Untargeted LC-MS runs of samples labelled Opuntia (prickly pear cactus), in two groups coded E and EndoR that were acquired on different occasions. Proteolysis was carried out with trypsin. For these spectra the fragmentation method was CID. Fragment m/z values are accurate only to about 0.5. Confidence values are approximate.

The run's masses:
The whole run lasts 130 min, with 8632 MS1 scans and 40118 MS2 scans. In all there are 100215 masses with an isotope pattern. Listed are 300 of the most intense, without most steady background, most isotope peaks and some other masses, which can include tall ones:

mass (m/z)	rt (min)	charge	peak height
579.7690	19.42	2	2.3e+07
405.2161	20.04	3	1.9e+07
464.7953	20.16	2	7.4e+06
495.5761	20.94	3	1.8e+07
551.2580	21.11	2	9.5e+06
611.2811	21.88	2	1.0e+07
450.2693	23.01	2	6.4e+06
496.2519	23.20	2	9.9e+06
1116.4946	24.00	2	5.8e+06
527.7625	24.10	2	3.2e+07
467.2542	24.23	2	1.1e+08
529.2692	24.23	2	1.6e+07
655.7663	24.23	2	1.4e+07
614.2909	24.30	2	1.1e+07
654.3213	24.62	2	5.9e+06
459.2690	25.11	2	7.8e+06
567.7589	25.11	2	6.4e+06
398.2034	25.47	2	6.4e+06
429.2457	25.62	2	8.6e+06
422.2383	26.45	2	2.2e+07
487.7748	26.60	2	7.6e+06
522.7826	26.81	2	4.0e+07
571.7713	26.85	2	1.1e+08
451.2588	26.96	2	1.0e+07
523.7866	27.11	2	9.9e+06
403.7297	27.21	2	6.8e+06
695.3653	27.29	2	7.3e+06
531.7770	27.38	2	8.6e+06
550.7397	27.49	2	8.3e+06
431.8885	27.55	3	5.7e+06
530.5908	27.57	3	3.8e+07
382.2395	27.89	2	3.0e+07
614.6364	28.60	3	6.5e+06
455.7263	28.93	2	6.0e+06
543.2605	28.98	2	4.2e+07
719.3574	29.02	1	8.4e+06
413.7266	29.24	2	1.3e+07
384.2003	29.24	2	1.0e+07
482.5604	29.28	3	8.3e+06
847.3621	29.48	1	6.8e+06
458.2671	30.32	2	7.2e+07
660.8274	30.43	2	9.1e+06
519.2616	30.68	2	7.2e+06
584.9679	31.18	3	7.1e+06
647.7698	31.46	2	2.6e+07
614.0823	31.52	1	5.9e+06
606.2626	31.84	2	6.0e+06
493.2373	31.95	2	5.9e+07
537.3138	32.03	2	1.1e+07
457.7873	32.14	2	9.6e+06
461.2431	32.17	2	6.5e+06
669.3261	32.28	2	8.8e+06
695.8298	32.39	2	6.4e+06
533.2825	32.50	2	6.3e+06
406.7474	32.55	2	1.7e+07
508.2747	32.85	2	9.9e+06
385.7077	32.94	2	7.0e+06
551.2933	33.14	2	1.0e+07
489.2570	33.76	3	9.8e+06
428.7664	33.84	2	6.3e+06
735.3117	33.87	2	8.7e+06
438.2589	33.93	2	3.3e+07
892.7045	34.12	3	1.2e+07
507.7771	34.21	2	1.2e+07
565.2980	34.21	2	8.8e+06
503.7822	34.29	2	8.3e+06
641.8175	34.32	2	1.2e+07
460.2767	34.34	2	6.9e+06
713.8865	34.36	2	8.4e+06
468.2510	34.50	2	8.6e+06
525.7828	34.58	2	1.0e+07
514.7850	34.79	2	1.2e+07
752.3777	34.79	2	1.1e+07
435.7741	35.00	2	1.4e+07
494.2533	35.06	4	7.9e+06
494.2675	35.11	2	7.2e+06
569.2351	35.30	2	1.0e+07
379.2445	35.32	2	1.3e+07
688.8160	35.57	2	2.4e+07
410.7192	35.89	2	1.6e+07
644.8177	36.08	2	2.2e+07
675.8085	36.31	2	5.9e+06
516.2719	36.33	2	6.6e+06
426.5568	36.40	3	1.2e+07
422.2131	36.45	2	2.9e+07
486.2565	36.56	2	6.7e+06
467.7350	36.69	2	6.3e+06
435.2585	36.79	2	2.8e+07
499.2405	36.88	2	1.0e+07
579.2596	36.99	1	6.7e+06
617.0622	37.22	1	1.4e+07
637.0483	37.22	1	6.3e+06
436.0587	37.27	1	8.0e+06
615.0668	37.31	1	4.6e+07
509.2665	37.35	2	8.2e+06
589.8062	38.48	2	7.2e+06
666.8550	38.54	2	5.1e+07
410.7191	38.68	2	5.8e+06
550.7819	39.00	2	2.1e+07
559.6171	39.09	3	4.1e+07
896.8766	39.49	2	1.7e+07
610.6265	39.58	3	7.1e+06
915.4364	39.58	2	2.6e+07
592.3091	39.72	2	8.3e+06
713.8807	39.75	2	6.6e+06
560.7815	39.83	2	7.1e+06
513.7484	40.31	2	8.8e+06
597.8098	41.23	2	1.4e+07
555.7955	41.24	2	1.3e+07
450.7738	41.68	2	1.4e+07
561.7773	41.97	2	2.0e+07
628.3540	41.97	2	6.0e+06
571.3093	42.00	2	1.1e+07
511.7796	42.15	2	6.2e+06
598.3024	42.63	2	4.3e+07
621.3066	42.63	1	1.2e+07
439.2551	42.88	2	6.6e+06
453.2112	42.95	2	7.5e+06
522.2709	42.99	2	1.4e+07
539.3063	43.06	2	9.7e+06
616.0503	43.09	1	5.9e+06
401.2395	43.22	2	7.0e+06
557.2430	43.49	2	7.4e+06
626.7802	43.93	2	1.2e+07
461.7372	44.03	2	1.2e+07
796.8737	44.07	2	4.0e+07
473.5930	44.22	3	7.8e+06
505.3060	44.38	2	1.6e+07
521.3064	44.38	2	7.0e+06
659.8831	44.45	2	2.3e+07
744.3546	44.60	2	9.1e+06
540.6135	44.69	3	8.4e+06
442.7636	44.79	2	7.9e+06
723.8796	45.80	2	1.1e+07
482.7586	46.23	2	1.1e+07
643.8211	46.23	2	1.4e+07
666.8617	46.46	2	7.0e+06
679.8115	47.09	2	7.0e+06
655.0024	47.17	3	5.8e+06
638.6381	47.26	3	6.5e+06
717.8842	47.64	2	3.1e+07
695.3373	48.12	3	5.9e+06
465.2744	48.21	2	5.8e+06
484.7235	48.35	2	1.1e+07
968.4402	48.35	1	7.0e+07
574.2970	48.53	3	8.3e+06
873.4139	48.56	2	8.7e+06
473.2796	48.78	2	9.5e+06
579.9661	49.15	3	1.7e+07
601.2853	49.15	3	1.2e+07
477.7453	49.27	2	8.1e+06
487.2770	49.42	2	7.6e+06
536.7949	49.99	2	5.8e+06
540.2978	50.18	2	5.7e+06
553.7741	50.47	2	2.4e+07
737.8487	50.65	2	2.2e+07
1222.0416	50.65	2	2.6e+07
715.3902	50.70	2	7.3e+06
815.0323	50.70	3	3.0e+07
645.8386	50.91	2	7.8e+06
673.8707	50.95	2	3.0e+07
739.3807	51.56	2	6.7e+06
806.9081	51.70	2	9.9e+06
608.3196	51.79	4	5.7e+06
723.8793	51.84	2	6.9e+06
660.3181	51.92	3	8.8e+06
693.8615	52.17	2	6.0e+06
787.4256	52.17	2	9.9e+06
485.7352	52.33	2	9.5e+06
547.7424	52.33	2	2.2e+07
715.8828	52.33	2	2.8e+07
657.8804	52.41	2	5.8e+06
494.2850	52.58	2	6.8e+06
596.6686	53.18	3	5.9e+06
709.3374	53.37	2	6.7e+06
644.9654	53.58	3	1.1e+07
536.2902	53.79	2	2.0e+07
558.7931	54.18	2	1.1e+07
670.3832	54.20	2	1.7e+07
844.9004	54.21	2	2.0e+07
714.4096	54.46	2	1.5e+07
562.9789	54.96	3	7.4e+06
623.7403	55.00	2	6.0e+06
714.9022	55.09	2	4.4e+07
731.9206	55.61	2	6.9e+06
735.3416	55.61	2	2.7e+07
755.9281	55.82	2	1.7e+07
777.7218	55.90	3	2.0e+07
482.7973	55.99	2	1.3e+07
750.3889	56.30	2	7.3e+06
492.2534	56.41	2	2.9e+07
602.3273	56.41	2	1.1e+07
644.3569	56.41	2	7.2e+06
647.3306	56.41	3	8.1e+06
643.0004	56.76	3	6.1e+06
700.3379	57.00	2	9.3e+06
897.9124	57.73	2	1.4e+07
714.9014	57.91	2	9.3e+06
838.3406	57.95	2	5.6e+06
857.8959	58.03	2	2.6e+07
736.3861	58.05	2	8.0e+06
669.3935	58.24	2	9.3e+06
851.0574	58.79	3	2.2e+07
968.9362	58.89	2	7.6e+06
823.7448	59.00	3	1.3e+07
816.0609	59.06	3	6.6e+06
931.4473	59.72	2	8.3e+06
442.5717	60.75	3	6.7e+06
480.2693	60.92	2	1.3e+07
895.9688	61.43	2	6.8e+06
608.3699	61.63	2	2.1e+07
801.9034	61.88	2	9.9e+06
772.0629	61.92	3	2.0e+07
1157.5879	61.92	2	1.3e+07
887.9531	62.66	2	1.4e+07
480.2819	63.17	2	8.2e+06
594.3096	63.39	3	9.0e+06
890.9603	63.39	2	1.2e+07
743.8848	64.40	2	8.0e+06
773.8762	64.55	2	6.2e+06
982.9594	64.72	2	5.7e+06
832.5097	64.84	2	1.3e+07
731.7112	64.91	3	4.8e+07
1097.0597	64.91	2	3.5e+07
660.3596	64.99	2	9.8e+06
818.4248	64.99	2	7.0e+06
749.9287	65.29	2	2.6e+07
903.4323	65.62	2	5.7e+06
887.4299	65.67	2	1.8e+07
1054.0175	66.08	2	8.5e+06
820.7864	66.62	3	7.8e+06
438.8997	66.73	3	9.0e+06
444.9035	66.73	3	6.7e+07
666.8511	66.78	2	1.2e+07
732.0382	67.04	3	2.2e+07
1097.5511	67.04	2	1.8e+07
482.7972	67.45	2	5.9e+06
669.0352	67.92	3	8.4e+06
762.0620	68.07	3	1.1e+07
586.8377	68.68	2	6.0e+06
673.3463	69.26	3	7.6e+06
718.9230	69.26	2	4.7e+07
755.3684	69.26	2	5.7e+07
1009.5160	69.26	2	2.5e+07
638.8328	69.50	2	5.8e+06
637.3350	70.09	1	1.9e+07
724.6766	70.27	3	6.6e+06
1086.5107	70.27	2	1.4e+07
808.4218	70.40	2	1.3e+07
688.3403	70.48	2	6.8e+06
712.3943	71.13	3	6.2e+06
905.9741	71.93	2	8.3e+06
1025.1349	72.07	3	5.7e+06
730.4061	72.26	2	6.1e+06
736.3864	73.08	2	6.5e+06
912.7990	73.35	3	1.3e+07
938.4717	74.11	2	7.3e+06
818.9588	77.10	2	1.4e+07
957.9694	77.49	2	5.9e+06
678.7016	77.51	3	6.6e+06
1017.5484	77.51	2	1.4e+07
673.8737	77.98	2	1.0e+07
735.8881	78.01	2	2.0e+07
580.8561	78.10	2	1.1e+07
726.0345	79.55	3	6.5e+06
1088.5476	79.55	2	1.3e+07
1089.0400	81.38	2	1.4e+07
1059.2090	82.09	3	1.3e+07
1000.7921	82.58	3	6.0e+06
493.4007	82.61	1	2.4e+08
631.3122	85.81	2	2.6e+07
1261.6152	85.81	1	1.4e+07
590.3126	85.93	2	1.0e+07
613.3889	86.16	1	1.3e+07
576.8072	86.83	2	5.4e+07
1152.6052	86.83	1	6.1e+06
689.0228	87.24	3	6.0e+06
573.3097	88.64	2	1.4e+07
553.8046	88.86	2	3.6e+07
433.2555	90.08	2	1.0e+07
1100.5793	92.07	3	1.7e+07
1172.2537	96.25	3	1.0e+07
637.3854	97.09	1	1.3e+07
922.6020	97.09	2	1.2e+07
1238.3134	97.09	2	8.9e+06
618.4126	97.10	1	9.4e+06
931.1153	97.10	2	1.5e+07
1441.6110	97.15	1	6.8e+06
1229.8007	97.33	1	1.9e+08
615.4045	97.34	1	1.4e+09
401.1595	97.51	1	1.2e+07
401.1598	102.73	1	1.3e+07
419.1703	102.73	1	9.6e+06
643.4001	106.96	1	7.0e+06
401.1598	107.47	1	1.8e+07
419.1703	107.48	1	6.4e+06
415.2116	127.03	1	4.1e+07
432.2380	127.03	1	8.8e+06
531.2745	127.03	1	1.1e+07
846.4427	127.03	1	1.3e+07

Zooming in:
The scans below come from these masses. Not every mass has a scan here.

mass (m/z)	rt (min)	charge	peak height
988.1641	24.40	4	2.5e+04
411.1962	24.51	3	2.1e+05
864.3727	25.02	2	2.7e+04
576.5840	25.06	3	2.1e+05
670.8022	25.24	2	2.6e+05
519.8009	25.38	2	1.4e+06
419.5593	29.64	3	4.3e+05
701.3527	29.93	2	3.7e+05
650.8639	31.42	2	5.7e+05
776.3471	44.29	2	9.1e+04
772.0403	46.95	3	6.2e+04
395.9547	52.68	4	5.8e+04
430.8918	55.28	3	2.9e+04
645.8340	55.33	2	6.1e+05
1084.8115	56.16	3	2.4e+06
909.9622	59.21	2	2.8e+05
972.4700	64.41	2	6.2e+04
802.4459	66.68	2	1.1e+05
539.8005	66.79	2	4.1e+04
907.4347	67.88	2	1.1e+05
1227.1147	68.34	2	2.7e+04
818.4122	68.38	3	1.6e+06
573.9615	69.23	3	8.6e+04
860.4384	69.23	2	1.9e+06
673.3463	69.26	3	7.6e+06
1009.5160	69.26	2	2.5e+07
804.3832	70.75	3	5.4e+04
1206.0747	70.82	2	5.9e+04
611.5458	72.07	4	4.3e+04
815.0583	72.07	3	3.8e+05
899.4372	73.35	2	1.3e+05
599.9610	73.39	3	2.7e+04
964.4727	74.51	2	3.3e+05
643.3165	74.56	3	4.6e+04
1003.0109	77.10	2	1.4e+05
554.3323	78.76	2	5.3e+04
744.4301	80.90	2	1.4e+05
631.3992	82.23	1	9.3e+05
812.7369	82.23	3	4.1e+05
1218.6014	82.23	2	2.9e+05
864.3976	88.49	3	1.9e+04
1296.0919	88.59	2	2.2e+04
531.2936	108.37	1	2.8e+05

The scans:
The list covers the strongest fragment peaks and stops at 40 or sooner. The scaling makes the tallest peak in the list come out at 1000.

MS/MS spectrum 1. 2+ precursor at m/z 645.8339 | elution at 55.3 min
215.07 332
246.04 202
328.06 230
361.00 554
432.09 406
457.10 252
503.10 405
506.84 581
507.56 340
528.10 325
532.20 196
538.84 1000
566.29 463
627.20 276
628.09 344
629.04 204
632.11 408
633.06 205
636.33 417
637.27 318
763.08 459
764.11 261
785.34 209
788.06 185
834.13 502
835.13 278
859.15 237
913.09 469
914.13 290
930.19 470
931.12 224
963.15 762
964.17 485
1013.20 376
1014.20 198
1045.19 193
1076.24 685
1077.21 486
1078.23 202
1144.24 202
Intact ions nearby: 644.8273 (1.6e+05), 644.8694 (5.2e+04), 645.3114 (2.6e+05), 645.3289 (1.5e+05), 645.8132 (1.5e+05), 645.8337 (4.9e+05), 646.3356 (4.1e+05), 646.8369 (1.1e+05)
Interpreted peaks: 246.04 is y2 +VK, 361.00 is y3 +D, 432.09 is y4 +A, 503.10 is y5 +A, 632.11 is y6 +E, 763.08 is y7 +M, 834.13 is y8 +A, 963.15 is y9 +E, 1076.24 is y10 +I, 538.84 is y10²⁺, 215.07 is b2 +TL, 328.06 is b3 +I, 457.10 is b4 +E, 528.10 is b5 +A, 788.06 is b7 +ME, 859.15 is b8 +A, 930.19 is b9 +A, 1045.19 is b10 +D, 1144.24 is b11 +V, 636.33 is prec-H2O²⁺, 633.06 is y6 13C, 764.11 is y7 13C, 835.13 is y8 13C, 931.12 is b9 13C, 964.17 is y9 13C, 1077.21 is y10 13C
Shortlist:
1. TLIEAMEAADVK (99%)

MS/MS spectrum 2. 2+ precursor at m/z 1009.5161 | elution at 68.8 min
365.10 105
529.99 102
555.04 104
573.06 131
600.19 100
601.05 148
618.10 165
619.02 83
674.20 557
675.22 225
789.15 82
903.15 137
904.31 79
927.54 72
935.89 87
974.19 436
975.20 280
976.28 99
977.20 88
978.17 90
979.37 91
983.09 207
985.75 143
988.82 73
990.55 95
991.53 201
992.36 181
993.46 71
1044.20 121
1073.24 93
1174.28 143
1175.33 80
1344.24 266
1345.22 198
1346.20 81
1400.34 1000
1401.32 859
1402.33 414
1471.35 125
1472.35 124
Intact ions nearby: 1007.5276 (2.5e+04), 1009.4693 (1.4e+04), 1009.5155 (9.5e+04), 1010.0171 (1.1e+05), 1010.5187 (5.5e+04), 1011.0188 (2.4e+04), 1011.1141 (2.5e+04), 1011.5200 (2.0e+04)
Interpreted peaks: 365.10 is y3 +AFK, 674.20 is y6 +PVI, 789.15 is y7 +D, 903.15 is y8 +N, 974.19 is y9 +A, 1073.24 is y10 +V, 1174.28 is y11 +T, 1400.34 is y13 +PE, 1471.35 is y14 +A, 935.89 is y18²⁺, 618.10 is b6, 1044.20 is b10, 1344.24 is b13 +AND, 529.99 is b5-NH3, 601.05 is b6-NH3, 619.02 is b6 13C, 675.22 is y6 13C, 904.31 is y8 13C, 975.20 is y9 13C, 1175.33 is y11 13C, 1345.22 is b13 13C, 1401.32 is y13 13C, 1472.35 is y14 13C
Shortlist:
1. FDGLNAPETVANDPVIAFK (99%)

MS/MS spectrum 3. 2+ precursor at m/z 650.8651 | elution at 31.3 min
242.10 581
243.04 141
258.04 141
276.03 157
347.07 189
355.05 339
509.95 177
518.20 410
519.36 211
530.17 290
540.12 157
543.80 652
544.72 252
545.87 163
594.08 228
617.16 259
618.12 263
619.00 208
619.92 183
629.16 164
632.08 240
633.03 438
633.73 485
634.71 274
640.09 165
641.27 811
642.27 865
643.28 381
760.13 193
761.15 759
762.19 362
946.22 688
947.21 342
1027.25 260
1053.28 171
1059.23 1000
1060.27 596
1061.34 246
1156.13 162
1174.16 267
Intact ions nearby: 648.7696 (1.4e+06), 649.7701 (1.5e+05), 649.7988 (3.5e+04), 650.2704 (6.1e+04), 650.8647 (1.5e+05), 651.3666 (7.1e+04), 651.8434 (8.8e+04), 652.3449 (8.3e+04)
Interpreted peaks: 347.07 is y3 +VTK, 617.16 is y6 +AAQ, 761.15 is y8 +GS, 946.22 is y10 +GQ, 1059.23 is y11 +L, 530.17 is y11²⁺, 594.08 is y12²⁺ +Q, 242.10 is b2 +IQ, 355.05 is b3 +L, 540.12 is b5 +GQ, 1053.28 is b11, 762.19 is y8 13C, 947.21 is y10 13C, 1060.27 is y11 13C
Shortlist:
1. IQLGQGSAAQVTK (99%)

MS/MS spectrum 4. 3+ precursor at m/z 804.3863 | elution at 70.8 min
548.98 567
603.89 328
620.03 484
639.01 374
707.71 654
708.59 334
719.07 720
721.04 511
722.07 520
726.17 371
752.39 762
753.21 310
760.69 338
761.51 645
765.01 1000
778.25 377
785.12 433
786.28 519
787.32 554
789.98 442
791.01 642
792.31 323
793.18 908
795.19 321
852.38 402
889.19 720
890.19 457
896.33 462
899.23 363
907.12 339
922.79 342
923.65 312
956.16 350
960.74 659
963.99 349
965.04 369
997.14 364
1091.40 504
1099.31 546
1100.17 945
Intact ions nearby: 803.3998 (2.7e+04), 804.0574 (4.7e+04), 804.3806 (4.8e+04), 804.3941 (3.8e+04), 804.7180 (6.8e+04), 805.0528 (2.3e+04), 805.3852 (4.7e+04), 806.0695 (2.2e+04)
Interpreted peaks: 548.98 is y4, 620.03 is y5 +A, 721.04 is y6 +T, 907.12 is y7 +W, 707.71 is y12²⁺, 1100.17 is y19²⁺, 785.12 is b7, 896.33 is b16²⁺
Shortlist:
1. IVESPC[Carbamidomethyl]VLVTGEYGWTANMER (80%)

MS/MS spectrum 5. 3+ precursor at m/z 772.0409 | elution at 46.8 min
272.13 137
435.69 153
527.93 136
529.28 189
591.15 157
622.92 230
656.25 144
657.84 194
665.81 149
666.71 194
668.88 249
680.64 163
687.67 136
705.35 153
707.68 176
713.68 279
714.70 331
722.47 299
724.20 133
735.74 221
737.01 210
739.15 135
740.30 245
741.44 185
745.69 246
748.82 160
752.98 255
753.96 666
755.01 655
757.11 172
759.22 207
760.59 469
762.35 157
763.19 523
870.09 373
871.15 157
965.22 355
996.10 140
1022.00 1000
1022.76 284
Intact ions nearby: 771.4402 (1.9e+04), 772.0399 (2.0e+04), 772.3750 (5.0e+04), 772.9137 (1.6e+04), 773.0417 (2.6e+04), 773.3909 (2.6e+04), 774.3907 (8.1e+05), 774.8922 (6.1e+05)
Interpreted peaks: 272.13 is y2 +PR, 870.09 is y8, 435.69 is y8²⁺, 665.81 is b12²⁺, 965.22 is b18²⁺, 1022.00 is b19²⁺ +N, 762.35 is b14-H2O²⁺, 871.15 is y8 13C
Shortlist:
1. SRPSLYPDVDLSNPDSNANPR (90%)

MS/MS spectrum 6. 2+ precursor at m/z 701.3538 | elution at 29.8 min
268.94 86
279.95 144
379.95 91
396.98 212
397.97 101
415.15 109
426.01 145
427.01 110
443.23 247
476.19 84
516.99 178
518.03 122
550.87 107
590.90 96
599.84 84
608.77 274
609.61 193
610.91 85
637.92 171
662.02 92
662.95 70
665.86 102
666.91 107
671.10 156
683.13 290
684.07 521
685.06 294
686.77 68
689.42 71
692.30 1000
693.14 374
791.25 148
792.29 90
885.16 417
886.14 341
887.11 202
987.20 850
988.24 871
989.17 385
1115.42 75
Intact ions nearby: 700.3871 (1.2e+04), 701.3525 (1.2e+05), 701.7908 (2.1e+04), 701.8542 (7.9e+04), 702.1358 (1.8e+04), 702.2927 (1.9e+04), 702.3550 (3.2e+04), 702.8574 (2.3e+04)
Interpreted peaks: 476.19 is y4, 662.02 is y6 +AD, 791.25 is y7 +E, 987.20 is y9 +PV, 1115.42 is y10 +Q, 608.77 is y11²⁺ +T, 415.15 is b4, 268.94 is b3-H2O, 396.98 is b4-H2O, 692.30 is prec-H2O²⁺, 792.29 is y7 13C
Shortlist:
1. GQTQPVEADSLTR (99%)

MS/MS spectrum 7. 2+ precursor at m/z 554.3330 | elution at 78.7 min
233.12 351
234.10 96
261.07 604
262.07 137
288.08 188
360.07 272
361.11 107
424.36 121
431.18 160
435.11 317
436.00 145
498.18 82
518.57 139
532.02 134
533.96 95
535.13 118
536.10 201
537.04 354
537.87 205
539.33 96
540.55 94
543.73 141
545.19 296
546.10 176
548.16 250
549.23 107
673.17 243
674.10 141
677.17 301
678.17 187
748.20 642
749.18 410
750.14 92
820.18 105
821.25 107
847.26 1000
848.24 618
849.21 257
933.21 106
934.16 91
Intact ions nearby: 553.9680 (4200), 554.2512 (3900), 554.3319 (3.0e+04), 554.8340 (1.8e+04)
Interpreted peaks: 288.08 is y2 +LR, 435.11 is y3 +F, 548.16 is y4 +L, 677.17 is y5 +E, 748.20 is y6 +A, 847.26 is y7 +V, 424.36 is y7²⁺, 261.07 is b2 +LF, 360.07 is b3 +V, 431.18 is b4 +A, 673.17 is b6 +EL, 820.18 is b7 +F, 933.21 is b8 +L, 233.12 is a2, 545.19 is prec-H2O²⁺, 549.23 is y4 13C, 674.10 is b6 13C, 848.24 is y7 13C
Shortlist:
1. LFVAELFLR (99%)

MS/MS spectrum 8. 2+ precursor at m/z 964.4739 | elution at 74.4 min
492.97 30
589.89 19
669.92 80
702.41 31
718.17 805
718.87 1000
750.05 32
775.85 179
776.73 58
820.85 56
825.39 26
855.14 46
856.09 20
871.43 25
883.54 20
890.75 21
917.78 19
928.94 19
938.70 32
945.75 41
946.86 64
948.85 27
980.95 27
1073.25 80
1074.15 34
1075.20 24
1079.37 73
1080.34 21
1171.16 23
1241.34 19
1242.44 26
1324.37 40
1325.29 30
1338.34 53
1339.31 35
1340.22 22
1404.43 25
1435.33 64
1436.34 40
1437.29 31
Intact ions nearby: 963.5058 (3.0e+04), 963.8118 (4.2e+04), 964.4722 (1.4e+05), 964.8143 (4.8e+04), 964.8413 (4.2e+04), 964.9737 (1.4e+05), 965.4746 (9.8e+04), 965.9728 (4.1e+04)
Interpreted peaks: 750.05 is y6, 1073.25 is y9 +PLI, 1241.34 is y11 +PA, 718.87 is y13²⁺ +PP, 775.85 is y14²⁺ +D, 825.39 is y15²⁺ +V, 492.97 is b4, 855.14 is b8, 856.09 is b8 13C, 1074.15 is y9 13C
Shortlist:
1. DYVDPPPAPLIDMDELK (90%)

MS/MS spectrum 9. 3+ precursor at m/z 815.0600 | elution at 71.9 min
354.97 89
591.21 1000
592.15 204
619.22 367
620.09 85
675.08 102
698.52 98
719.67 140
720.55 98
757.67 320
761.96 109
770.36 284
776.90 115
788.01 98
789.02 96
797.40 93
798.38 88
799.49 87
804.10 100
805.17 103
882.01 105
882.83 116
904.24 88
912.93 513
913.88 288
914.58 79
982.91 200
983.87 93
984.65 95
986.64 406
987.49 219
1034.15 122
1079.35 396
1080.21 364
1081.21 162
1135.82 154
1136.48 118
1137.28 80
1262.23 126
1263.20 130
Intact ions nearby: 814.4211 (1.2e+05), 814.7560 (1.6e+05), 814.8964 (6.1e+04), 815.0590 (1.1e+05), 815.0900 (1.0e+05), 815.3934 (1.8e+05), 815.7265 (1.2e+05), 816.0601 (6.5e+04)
Interpreted peaks: 675.08 is y5, 591.21 is y10²⁺, 770.36 is y13²⁺ +TEQ, 912.93 is y15²⁺ +WV, 986.64 is y16²⁺ +F, 1079.35 is y17²⁺ +W, 1135.82 is y18²⁺ +I, 757.67 is y18³⁺, 619.22 is b5, 805.17 is b6 +W, 904.24 is b7 +V, 719.67 is y12²⁺ or b12-H2O²⁺, 761.96 is y6 or y13-NH3²⁺, 620.09 is b5 13C
Shortlist:
1. TAIWFWVTEQPPKPSC[Carbamidomethyl]HEVM (99%)

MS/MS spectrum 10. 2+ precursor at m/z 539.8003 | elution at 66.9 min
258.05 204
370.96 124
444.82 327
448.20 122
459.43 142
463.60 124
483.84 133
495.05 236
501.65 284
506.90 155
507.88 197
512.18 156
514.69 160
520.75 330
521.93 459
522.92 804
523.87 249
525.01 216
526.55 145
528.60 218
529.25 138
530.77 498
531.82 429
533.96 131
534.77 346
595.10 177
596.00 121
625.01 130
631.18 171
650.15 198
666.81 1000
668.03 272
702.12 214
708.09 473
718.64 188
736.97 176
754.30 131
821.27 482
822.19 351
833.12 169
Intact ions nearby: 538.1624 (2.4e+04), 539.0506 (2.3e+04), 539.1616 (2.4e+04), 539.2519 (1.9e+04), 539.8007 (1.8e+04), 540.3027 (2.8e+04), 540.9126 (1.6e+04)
Interpreted peaks: 448.20 is y4, 595.10 is y5 +F, 708.09 is y6 +I, 821.27 is y7 +L, 258.05 is b2 +WA, 370.96 is b3 +L, 631.18 is b5 +IF, 833.12 is b7 +SD, 530.77 is prec-H2O²⁺
Shortlist:
1. WALIFSDVK (60%)
2. KEILFSDAR (40%)

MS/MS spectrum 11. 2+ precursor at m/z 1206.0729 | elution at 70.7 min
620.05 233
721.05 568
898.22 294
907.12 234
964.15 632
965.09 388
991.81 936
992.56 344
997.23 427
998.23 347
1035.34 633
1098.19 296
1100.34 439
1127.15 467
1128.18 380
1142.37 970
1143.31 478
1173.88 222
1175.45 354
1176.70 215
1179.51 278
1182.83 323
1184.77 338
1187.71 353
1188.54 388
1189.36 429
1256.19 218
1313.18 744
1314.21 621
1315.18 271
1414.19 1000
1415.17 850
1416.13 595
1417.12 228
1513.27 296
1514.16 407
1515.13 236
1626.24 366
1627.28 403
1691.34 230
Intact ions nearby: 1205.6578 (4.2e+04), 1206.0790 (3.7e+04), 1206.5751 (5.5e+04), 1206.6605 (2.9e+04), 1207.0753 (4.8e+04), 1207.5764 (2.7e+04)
Interpreted peaks: 620.05 is y5, 721.05 is y6 +T, 907.12 is y7 +W, 964.15 is y8 +G, 1127.15 is y9 +Y, 1256.19 is y10 +E, 1313.18 is y11 +G, 1414.19 is y12 +T, 1513.27 is y13 +V, 991.81 is y17²⁺, 1035.34 is y18²⁺ +S, 898.22 is b8, 997.23 is b9 +V, 1098.19 is b10 +T, 965.09 is y8 13C, 998.23 is b9 13C, 1128.18 is y9 13C, 1314.21 is y11 13C, 1415.17 is y12 13C
Shortlist:
1. IVESPC[Carbamidomethyl]VLVTGEYGWTANMER (99%)

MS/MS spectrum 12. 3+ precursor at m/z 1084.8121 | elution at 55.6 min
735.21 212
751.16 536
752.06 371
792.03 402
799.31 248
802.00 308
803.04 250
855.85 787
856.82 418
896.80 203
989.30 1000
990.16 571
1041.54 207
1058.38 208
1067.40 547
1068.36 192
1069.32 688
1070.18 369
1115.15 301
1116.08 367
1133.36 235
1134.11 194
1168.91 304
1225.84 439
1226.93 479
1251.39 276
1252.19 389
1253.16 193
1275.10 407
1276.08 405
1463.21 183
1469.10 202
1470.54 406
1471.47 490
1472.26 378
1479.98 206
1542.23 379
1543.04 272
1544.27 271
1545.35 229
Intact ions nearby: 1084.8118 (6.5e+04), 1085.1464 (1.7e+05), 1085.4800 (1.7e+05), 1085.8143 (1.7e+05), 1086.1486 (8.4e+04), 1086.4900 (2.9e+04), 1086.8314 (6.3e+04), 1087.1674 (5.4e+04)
Interpreted peaks: none
Shortlist: unassigned

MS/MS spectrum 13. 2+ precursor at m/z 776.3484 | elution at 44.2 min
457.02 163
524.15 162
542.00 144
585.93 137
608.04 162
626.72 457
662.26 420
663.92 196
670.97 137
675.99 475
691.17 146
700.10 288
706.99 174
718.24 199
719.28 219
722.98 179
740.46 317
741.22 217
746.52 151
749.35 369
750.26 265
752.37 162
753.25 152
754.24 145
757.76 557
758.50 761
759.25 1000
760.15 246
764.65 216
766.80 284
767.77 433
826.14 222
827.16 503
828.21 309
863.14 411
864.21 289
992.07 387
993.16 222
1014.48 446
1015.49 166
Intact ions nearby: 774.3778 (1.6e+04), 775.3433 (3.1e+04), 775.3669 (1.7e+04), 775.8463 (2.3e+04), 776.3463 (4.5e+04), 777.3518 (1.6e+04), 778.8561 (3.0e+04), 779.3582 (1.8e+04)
Interpreted peaks: 457.02 is y3 +FYK, 585.93 is y4 +E, 700.10 is y5 +N, 863.14 is y6 +Y, 992.07 is y7 +E, 662.26 is y10²⁺ +TTE, 542.00 is b5-H2O, 670.97 is b6-H2O, 864.21 is y6 13C, 993.16 is y7 13C
Shortlist:
1. EVTTEEYNEFYK (99%)

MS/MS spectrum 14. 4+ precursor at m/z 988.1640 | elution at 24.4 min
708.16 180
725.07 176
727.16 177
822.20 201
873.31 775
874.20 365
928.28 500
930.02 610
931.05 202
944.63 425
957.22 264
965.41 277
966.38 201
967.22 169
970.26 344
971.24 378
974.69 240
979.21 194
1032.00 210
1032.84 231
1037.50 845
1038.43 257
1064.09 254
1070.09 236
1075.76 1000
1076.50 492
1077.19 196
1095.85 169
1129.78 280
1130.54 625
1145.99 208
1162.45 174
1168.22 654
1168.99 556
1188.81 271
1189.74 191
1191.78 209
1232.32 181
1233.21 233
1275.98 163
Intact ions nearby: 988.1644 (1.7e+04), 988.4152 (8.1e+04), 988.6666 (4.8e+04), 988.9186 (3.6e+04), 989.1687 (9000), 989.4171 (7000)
Interpreted peaks: 965.41 is y16²⁺, 1145.99 is y20²⁺, 1275.98 is y23²⁺ +SSS, 928.28 is y26³⁺ +GSS, 822.20 is b8-NH3 or y22³⁺, 930.02 is b20-H2O²⁺ or y15²⁺, 1037.50 is b23-H2O²⁺ or y18²⁺, 1130.54 is y32³⁺ or b34³⁺, 1168.22 is y33³⁺ or b12
Shortlist:
1. SSSDANYNQGGSGSSSSSTDGSAIGQQQDHPHQQEEER (90%)

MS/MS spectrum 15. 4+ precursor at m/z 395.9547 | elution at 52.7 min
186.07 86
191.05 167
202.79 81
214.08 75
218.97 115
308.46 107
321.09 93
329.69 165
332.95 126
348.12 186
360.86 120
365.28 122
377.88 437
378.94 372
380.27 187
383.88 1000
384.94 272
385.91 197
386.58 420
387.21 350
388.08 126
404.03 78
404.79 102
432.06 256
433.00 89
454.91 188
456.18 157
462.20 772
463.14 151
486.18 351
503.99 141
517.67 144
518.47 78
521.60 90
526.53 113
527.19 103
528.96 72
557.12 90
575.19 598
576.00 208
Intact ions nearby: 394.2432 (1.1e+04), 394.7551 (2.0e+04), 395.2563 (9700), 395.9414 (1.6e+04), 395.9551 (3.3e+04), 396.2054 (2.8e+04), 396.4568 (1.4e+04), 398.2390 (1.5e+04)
Interpreted peaks: 404.79 is y6²⁺, 462.20 is y7²⁺ +D, 575.19 is y9²⁺ +PE, 383.88 is y9³⁺, 218.97 is b2 +AF, 329.69 is b6²⁺, 387.21 is b7²⁺ +D, 191.05 is a2
Shortlist:
1. AFNVPEDIVHHFR (99%)

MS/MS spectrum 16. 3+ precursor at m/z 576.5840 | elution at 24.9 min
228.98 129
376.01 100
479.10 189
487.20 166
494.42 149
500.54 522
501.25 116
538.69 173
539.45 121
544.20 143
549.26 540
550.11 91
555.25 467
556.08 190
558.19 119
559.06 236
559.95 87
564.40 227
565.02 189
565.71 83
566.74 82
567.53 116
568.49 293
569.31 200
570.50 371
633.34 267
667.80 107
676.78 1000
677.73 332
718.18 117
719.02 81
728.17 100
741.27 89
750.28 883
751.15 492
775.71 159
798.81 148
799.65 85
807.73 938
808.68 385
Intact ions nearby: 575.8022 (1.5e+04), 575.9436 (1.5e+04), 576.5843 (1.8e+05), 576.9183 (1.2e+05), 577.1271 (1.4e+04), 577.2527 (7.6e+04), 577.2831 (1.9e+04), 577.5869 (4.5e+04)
Interpreted peaks: 487.20 is y8²⁺, 633.34 is y10²⁺ +EY, 676.78 is y11²⁺ +S, 750.28 is y12²⁺ +M[Oxidation], 500.54 is y12³⁺, 807.73 is y13²⁺ +D, 228.98 is b2 +ID, 376.01 is b3 +M[Oxidation], 570.50 is prec-H2O³⁺
Shortlist:
1. IDM[Oxidation]SEYM[Oxidation]EQHSVAR (99%)

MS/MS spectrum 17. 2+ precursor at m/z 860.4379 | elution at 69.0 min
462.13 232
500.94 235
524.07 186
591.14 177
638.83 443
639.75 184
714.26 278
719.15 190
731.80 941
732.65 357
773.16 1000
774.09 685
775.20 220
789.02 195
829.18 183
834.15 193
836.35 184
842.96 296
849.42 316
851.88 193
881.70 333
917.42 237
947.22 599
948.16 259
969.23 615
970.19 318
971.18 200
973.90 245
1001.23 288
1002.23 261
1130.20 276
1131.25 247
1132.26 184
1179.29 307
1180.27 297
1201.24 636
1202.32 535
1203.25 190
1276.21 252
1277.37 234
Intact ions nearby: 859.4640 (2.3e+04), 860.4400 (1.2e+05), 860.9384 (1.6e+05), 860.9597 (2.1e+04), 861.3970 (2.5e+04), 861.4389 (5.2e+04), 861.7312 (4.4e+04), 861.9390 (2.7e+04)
Interpreted peaks: 462.13 is y4, 773.16 is y7 +PDV, 1001.23 is y9 +DL, 1130.20 is y10 +E, 1201.24 is y11 +A, 714.26 is y13²⁺ +LI, 719.15 is b6, 834.15 is b7 +D, 947.22 is b8 +L, 500.94 is b4-H2O or y9²⁺, 948.16 is b8 13C, 1131.25 is y10 13C, 1202.32 is y11 13C
Shortlist:
1. EYLIAEDLPDVDISK (99%)

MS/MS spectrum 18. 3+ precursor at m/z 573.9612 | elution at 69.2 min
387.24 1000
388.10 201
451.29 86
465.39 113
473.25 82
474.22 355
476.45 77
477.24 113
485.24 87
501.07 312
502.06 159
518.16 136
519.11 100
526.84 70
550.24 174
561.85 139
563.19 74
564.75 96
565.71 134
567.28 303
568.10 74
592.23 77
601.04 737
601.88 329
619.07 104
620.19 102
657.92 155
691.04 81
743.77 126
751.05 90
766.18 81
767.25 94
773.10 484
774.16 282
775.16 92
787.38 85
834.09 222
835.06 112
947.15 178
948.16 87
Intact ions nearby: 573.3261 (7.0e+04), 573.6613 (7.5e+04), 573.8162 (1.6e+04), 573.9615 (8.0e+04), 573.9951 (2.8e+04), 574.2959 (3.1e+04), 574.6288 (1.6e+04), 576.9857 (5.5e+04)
The same neutral mass as scan 17, at another charge and at about the same time. Recurring here: scan 17's b7, b8 and y7.
Interpreted peaks: 773.10 is y7, 387.24 is y7²⁺, 501.07 is y9²⁺ +DL, 565.71 is y10²⁺ +E, 601.04 is y11²⁺ +A, 657.92 is y12²⁺ +I, 834.09 is b7, 947.15 is b8 +L, 474.22 is b8²⁺, 743.77 is b13²⁺, 592.23 is y11-H2O²⁺, 774.16 is y7 13C, 835.06 is b7 13C, 948.16 is b8 13C
Shortlist:
1. EYLIAEDLPDVDISK (90%)

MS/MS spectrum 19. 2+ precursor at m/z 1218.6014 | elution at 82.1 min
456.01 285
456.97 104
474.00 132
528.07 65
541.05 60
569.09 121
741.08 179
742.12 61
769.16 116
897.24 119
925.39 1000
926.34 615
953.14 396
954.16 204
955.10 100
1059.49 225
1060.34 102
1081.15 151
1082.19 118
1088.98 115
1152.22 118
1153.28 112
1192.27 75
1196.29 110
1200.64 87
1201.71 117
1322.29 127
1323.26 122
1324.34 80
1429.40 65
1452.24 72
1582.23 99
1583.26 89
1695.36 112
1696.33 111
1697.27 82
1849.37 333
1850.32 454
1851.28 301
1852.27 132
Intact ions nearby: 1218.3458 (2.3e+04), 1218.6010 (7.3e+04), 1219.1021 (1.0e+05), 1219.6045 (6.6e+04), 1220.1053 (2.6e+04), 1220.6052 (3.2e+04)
Interpreted peaks: 953.14 is y8, 1081.15 is y9 +K, 1152.22 is y10 +A, 1322.29 is y12 +GL, 925.39 is y17²⁺, 474.00 is b4, 456.01 is b4-H2O, 569.09 is b5-H2O, 741.08 is y6 or b7, 1695.36 is y15 or b16, 954.16 is y8 13C, 1082.19 is y9 13C, 1323.26 is y12 13C
Shortlist:
1. [Gln->pyro-Glu]-QFNTIPGLMEGLAKPDYATC[Carbamidomethyl]VK (90%)

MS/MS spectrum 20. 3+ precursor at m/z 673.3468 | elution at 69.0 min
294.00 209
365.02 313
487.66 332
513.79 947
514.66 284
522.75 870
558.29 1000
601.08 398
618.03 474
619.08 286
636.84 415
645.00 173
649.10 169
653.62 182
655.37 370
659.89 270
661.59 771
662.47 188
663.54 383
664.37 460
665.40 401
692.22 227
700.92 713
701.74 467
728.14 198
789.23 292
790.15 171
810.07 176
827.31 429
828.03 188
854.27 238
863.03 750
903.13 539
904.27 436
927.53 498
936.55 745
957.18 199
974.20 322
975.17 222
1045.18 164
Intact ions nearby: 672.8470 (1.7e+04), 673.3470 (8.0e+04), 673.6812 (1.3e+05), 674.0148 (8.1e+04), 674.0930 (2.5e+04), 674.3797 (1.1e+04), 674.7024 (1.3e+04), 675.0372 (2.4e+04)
The same neutral mass as scan 2, in a different charge state and at about the same time. The peaks in common include that scan's b6, y3, y7 and y9.
Interpreted peaks: 294.00 is y2 +FK, 365.02 is y3 +A, 789.23 is y7, 974.20 is y9 +AN, 487.66 is y9²⁺, 700.92 is y13²⁺, 618.03 is b6, 522.75 is b10²⁺, 558.29 is b11²⁺ +A, 827.31 is b16²⁺, 863.03 is b17²⁺ +A, 936.55 is b18²⁺ +F, 601.08 is b6-NH3, 692.22 is y13-NH3²⁺ or y13-H2O²⁺, 790.15 is y7 13C, 975.17 is y9 13C
Shortlist:
1. FDGLNAPETVANDPVIAFK (90%)

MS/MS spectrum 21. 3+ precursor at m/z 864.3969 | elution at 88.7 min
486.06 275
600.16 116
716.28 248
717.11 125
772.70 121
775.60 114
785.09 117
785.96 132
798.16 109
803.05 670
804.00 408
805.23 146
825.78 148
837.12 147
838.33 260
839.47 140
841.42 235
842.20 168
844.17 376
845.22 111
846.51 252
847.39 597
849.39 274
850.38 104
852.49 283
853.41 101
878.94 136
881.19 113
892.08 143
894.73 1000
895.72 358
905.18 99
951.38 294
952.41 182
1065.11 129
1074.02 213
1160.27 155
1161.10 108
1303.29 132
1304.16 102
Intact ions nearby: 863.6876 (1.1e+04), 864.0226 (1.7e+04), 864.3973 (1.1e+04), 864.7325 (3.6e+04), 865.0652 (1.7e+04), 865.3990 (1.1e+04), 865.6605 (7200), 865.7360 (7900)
Interpreted peaks: 486.06 is y4, 600.16 is y5 +N, 844.17 is y7 +DE, 716.28 is y12²⁺, 772.70 is y13²⁺ +L, 846.51 is y14²⁺ +F, 894.73 is y15²⁺ +P, 951.38 is y16²⁺ +L, 803.05 is b6, 1160.27 is b9 +PFL, 785.09 is b6-H2O, 804.00 is b6 13C, 845.22 is y7 13C, 1161.10 is b9 13C
Shortlist:
1. YYDTFLPFLLEAC[Carbamidomethyl]NDENPDVR (90%)

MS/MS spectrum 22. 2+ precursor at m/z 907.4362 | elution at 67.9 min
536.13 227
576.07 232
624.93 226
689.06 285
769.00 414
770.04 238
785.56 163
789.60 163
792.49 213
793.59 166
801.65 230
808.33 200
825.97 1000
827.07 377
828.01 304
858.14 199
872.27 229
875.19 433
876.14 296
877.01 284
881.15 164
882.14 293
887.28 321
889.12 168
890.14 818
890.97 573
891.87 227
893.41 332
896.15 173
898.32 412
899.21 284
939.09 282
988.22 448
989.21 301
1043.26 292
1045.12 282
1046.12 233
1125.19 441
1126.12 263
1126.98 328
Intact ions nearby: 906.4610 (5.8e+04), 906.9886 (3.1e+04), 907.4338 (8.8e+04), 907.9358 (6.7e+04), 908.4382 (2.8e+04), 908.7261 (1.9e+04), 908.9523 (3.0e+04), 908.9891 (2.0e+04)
Interpreted peaks: 624.93 is y5, 769.00 is y7 +GS, 825.97 is y8 +G, 939.09 is y9 +I, 1125.19 is y10 +W, 576.07 is b5, 689.06 is b6 +I, 875.19 is b7 +W, 988.22 is b8 +I, 858.14 is y15²⁺ or b7-NH3, 898.32 is prec-H2O²⁺, 770.04 is y7 13C, 827.07 is y8 13C, 876.14 is b7 13C, 989.21 is b8 13C, 1126.12 is y10 13C
Shortlist:
1. VIAEYIWIGGSGM[Oxidation]DMR (55%)
2. VIAEYIWIGGSGMDM[Oxidation]R (40%)

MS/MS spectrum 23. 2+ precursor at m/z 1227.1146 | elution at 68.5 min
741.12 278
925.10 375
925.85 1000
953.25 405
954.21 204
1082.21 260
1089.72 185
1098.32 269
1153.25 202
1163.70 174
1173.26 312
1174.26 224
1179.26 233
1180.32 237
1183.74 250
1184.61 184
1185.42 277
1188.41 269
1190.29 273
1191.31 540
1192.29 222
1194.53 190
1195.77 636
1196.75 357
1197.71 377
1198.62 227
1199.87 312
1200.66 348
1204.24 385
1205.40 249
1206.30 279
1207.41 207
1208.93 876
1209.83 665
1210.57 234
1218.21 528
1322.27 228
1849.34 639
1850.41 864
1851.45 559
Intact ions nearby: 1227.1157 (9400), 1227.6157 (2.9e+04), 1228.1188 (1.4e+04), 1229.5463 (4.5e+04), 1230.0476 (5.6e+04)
Relative to scan 19, this peptide measures about 17.03 Da heavier. Shared peaks include that scan's y8, y12 and y17²⁺.
Interpreted peaks: 953.25 is y8, 1322.27 is y12, 925.85 is y17²⁺, 1089.72 is y20²⁺ +NTI, 1188.41 is b11, 741.12 is y6 or b7-NH3, 1218.21 is prec-H2O²⁺, 954.21 is y8 13C
Shortlist:
1. QFNTIPGLMEGLAKPDYATC[Carbamidomethyl]VK (90%)

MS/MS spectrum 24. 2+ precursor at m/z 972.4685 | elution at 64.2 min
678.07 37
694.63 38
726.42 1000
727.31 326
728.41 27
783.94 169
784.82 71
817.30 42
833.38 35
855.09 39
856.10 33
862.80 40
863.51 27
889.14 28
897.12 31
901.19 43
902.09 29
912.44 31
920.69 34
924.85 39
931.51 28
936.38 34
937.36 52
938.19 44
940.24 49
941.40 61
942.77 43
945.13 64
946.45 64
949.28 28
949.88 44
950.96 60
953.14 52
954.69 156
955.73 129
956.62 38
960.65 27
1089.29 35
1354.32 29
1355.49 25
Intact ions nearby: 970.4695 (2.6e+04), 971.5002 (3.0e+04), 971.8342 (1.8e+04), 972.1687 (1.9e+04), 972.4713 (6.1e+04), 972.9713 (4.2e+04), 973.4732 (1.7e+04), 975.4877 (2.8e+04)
Against scan 8, the neutral mass is about 15.99 Da heavier. Recurring here: scan 8's b8. Shifted by that mass, divided by the ion's charge: scan 8's y9 to 1089.29, y13²⁺ to 726.42.
Interpreted peaks: 1089.29 is y9, 1354.32 is y12 +PPA, 726.42 is y13²⁺ +P, 855.09 is b8, 783.94 is b7 or y14²⁺, 1355.49 is y12 13C
Shortlist:
1. DYVDPPPAPLIDM[Oxidation]DELK (80%)

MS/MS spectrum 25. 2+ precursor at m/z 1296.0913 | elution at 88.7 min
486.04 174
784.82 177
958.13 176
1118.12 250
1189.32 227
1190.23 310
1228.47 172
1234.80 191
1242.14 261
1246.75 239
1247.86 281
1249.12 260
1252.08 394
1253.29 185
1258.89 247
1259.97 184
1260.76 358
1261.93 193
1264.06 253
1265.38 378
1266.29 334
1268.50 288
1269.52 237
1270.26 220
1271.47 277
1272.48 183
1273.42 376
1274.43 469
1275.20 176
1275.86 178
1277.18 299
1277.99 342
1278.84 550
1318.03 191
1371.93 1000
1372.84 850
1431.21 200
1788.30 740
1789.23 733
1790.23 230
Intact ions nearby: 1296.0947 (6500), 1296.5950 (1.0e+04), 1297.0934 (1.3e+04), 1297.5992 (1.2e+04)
Interpreted peaks: 486.04 is y4, 958.13 is y8, 1118.12 is y9 +C[Carbamidomethyl], 1189.32 is y10 +A, 1431.21 is y12 +LE, 1273.42 is b10
Shortlist:
1. YYDTFLPFLLEAC[Carbamidomethyl]NDENPDVR (90%)

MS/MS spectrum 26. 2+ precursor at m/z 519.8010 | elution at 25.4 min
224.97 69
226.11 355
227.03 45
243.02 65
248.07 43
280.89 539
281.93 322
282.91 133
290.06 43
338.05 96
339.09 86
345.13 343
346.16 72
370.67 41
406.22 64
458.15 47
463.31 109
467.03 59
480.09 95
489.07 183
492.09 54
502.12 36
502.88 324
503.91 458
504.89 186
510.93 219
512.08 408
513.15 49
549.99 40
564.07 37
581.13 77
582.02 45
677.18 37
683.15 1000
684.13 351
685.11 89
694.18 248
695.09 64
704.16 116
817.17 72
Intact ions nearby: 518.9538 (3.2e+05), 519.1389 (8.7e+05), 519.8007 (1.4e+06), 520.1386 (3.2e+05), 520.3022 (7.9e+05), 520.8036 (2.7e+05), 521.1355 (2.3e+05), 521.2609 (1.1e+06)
Interpreted peaks: 248.07 is y2 +TK, 345.13 is y3 +P, 458.15 is y4 +I, 683.15 is y6 +PQ, 406.22 is y7²⁺ +K, 463.31 is y8²⁺ +N, 581.13 is b5, 694.18 is b6 +I, 338.05 is b3-H2O, 564.07 is b5-NH3, 677.18 is b6-NH3, 510.93 is prec-H2O²⁺, 684.13 is y6 13C, 695.09 is b6 13C
Shortlist:
1. [Acetyl]-ANKPQIPTK (99%)

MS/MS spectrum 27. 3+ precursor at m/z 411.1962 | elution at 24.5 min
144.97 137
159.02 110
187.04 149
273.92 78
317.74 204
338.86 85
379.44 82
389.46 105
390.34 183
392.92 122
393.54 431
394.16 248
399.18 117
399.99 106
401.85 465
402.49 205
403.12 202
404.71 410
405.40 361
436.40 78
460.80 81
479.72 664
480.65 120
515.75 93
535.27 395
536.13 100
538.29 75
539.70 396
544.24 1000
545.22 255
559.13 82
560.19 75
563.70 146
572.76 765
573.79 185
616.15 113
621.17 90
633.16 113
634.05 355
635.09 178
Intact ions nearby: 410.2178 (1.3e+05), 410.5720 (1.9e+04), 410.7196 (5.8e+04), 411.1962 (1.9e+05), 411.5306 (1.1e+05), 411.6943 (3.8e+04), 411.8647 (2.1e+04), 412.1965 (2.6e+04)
Interpreted peaks: 621.17 is y5, 436.40 is y7²⁺ +HL, 479.72 is y8²⁺ +S, 544.24 is y9²⁺ +E, 572.76 is y10²⁺ +G, 144.97 is b2 +SG, 273.92 is b3 +E, 399.18 is b8²⁺, 390.34 is b8-H2O²⁺, 405.40 is prec-H2O³⁺
Shortlist:
1. SGESHLDAM[Oxidation]LR (99%)

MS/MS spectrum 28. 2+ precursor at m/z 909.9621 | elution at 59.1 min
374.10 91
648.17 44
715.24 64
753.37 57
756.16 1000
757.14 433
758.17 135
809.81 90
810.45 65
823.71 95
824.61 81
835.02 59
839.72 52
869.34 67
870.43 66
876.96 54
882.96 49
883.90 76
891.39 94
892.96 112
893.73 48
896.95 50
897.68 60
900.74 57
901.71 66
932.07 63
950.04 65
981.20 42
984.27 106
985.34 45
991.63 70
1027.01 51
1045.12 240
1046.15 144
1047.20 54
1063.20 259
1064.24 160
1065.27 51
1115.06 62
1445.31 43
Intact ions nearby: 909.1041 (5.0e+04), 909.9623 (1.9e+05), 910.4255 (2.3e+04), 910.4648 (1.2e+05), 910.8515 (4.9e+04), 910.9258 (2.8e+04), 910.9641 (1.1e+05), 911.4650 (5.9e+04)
Interpreted peaks: 374.10 is y3 +NIK, 756.16 is y7, 869.34 is y8 +I, 984.27 is y9 +D, 753.37 is y14²⁺, 809.81 is y15²⁺ +L, 835.02 is b8, 950.04 is b9 +D, 1063.20 is b10 +I, 1445.31 is b14, 932.07 is b9-H2O, 1045.12 is b10-H2O, 900.74 is prec-H2O²⁺, 757.14 is y7 13C, 985.34 is y9 13C, 1046.15 is b10-H2O 13C, 1064.24 is b10 13C
Shortlist:
1. TVLSSDTMDIPEGVNIK (90%)

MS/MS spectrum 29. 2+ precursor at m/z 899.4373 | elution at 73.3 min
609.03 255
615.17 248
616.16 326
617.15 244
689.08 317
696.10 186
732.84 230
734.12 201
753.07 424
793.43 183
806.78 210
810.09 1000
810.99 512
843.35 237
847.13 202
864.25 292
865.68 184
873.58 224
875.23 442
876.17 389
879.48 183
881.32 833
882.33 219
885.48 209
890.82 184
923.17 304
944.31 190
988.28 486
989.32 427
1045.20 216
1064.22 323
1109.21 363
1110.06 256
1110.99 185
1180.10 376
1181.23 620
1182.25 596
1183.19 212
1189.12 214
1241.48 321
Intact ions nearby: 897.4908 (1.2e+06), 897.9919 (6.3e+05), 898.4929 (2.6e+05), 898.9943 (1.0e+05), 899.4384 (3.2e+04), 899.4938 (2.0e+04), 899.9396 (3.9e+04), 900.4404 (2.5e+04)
Interpreted peaks: 609.03 is y5, 696.10 is y6 +S, 753.07 is y7 +G, 810.09 is y8 +G, 923.17 is y9 +I, 1109.21 is y10 +W, 793.43 is y14²⁺, 689.08 is b6, 875.23 is b7 +W, 988.28 is b8 +I, 810.99 is y8 13C, 1110.06 is y10 13C
Shortlist:
1. VIAEYIWIGGSGMDMR (90%)

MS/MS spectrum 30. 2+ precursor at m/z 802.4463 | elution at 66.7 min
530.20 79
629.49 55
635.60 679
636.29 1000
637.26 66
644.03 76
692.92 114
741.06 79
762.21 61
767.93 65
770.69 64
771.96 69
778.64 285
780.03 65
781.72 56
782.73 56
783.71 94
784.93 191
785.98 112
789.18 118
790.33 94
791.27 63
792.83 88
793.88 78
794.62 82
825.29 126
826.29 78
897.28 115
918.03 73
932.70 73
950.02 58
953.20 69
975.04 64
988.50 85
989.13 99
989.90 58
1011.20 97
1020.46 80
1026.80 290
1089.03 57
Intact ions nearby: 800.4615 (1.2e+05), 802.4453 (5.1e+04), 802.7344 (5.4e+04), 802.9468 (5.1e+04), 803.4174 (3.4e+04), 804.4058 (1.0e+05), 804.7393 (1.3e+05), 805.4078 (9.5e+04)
Interpreted peaks: 530.20 is y4, 629.49 is y5 +V, 825.29 is y7 +PV, 636.29 is y11²⁺, 762.21 is b7-NH3, 826.29 is y7 13C
Shortlist:
1. YGLPGYQPVVLIER (90%)

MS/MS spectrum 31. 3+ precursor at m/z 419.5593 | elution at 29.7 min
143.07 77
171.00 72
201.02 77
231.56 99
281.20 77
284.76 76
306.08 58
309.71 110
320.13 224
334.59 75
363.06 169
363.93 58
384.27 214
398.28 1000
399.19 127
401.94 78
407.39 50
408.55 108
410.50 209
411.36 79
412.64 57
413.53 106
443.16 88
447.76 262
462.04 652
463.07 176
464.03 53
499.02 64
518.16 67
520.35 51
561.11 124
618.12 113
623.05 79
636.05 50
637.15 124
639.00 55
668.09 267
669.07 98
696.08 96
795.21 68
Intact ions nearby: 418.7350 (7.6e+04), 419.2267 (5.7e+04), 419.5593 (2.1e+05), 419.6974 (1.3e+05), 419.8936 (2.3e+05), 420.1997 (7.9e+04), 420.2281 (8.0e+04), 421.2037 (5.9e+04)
Interpreted peaks: 363.06 is y3 +TDK, 462.04 is y4 +V, 231.56 is y4²⁺, 561.11 is y5 +V, 281.20 is y5²⁺, 618.12 is y6 +G, 309.71 is y6²⁺, 320.13 is b6²⁺, 696.08 is b7 +G, 795.21 is b8 +V, 398.28 is b8²⁺, 447.76 is b9²⁺ +V, 363.93 is y3 13C, 463.07 is y4 13C
Shortlist:
1. IHYGPAGVVTDK (80%)

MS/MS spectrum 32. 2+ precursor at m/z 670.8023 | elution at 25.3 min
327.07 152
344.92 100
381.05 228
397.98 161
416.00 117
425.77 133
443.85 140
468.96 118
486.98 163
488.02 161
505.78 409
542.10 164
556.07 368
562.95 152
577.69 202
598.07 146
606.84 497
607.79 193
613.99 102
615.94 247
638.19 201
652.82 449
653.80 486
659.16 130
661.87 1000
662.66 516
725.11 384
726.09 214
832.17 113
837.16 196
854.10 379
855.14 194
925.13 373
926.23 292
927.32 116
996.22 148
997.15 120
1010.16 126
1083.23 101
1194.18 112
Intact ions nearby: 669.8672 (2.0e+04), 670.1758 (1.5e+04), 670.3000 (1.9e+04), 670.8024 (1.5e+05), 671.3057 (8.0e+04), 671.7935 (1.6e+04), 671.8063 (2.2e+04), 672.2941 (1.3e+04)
Interpreted peaks: 381.05 is y3 +SFK, 638.19 is y5 +EQ, 725.11 is y6 +S, 854.10 is y7 +E, 925.13 is y8 +A, 996.22 is y9 +A, 1083.23 is y10 +S, 542.10 is y10²⁺, 577.69 is y11²⁺ +A, 344.92 is b4, 416.00 is b5 +A, 486.98 is b6 +A, 615.94 is b7 +E, 832.17 is b9 +SE, 1194.18 is b12 +QSF, 837.16 is y7-NH3, 327.07 is b4-H2O, 397.98 is b5-H2O, 468.96 is b6-H2O, 598.07 is b7-H2O, 661.87 is prec-H2O²⁺, 726.09 is y6 13C, 855.14 is y7 13C, 997.15 is y9 13C
Shortlist:
1. ADASAAESEQSFK (99%)

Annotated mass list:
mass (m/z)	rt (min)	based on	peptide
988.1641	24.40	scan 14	SSSDANYNQGGSGSSSSSTDGSAIGQQQDHPHQQEEER
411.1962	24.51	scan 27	SGESHLDAM[Oxidation]LR
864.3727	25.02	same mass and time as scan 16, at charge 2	IDM[Oxidation]SEYM[Oxidation]EQHSVAR
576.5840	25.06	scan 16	IDM[Oxidation]SEYM[Oxidation]EQHSVAR
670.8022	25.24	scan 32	ADASAAESEQSFK
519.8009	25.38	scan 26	[Acetyl]-ANKPQIPTK
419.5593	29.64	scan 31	IHYGPAGVVTDK (uncertain)
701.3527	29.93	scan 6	GQTQPVEADSLTR
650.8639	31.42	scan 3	IQLGQGSAAQVTK
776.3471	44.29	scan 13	EVTTEEYNEFYK
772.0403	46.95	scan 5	SRPSLYPDVDLSNPDSNANPR
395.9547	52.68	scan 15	AFNVPEDIVHHFR
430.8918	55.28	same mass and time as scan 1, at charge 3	TLIEAMEAADVK
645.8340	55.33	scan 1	TLIEAMEAADVK
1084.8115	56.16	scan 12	unassigned
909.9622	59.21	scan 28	TVLSSDTMDIPEGVNIK
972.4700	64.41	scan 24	DYVDPPPAPLIDM[Oxidation]DELK (uncertain)
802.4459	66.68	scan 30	YGLPGYQPVVLIER
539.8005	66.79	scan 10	WALIFSDVK (uncertain)
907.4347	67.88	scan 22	VIAEYIWIGGSGM[Oxidation]DMR (site uncertain)
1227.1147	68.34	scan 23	QFNTIPGLMEGLAKPDYATC[Carbamidomethyl]VK
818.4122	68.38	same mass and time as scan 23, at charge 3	QFNTIPGLMEGLAKPDYATC[Carbamidomethyl]VK
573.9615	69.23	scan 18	EYLIAEDLPDVDISK
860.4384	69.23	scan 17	EYLIAEDLPDVDISK
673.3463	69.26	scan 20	FDGLNAPETVANDPVIAFK
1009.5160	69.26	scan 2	FDGLNAPETVANDPVIAFK
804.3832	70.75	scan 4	IVESPC[Carbamidomethyl]VLVTGEYGWTANMER (uncertain)
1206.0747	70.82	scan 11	IVESPC[Carbamidomethyl]VLVTGEYGWTANMER
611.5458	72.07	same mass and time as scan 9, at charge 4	TAIWFWVTEQPPKPSC[Carbamidomethyl]HEVM
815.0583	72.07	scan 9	TAIWFWVTEQPPKPSC[Carbamidomethyl]HEVM
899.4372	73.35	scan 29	VIAEYIWIGGSGMDMR
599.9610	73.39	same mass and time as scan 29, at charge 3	VIAEYIWIGGSGMDMR
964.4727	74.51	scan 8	DYVDPPPAPLIDMDELK
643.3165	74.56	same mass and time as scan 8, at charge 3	DYVDPPPAPLIDMDELK
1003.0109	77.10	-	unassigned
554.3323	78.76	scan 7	LFVAELFLR
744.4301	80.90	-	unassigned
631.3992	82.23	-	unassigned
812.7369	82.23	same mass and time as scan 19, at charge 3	[Gln->pyro-Glu]-QFNTIPGLMEGLAKPDYATC[Carbamidomethyl]VK
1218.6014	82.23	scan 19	[Gln->pyro-Glu]-QFNTIPGLMEGLAKPDYATC[Carbamidomethyl]VK
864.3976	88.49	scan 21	YYDTFLPFLLEAC[Carbamidomethyl]NDENPDVR
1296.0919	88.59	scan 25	YYDTFLPFLLEAC[Carbamidomethyl]NDENPDVR
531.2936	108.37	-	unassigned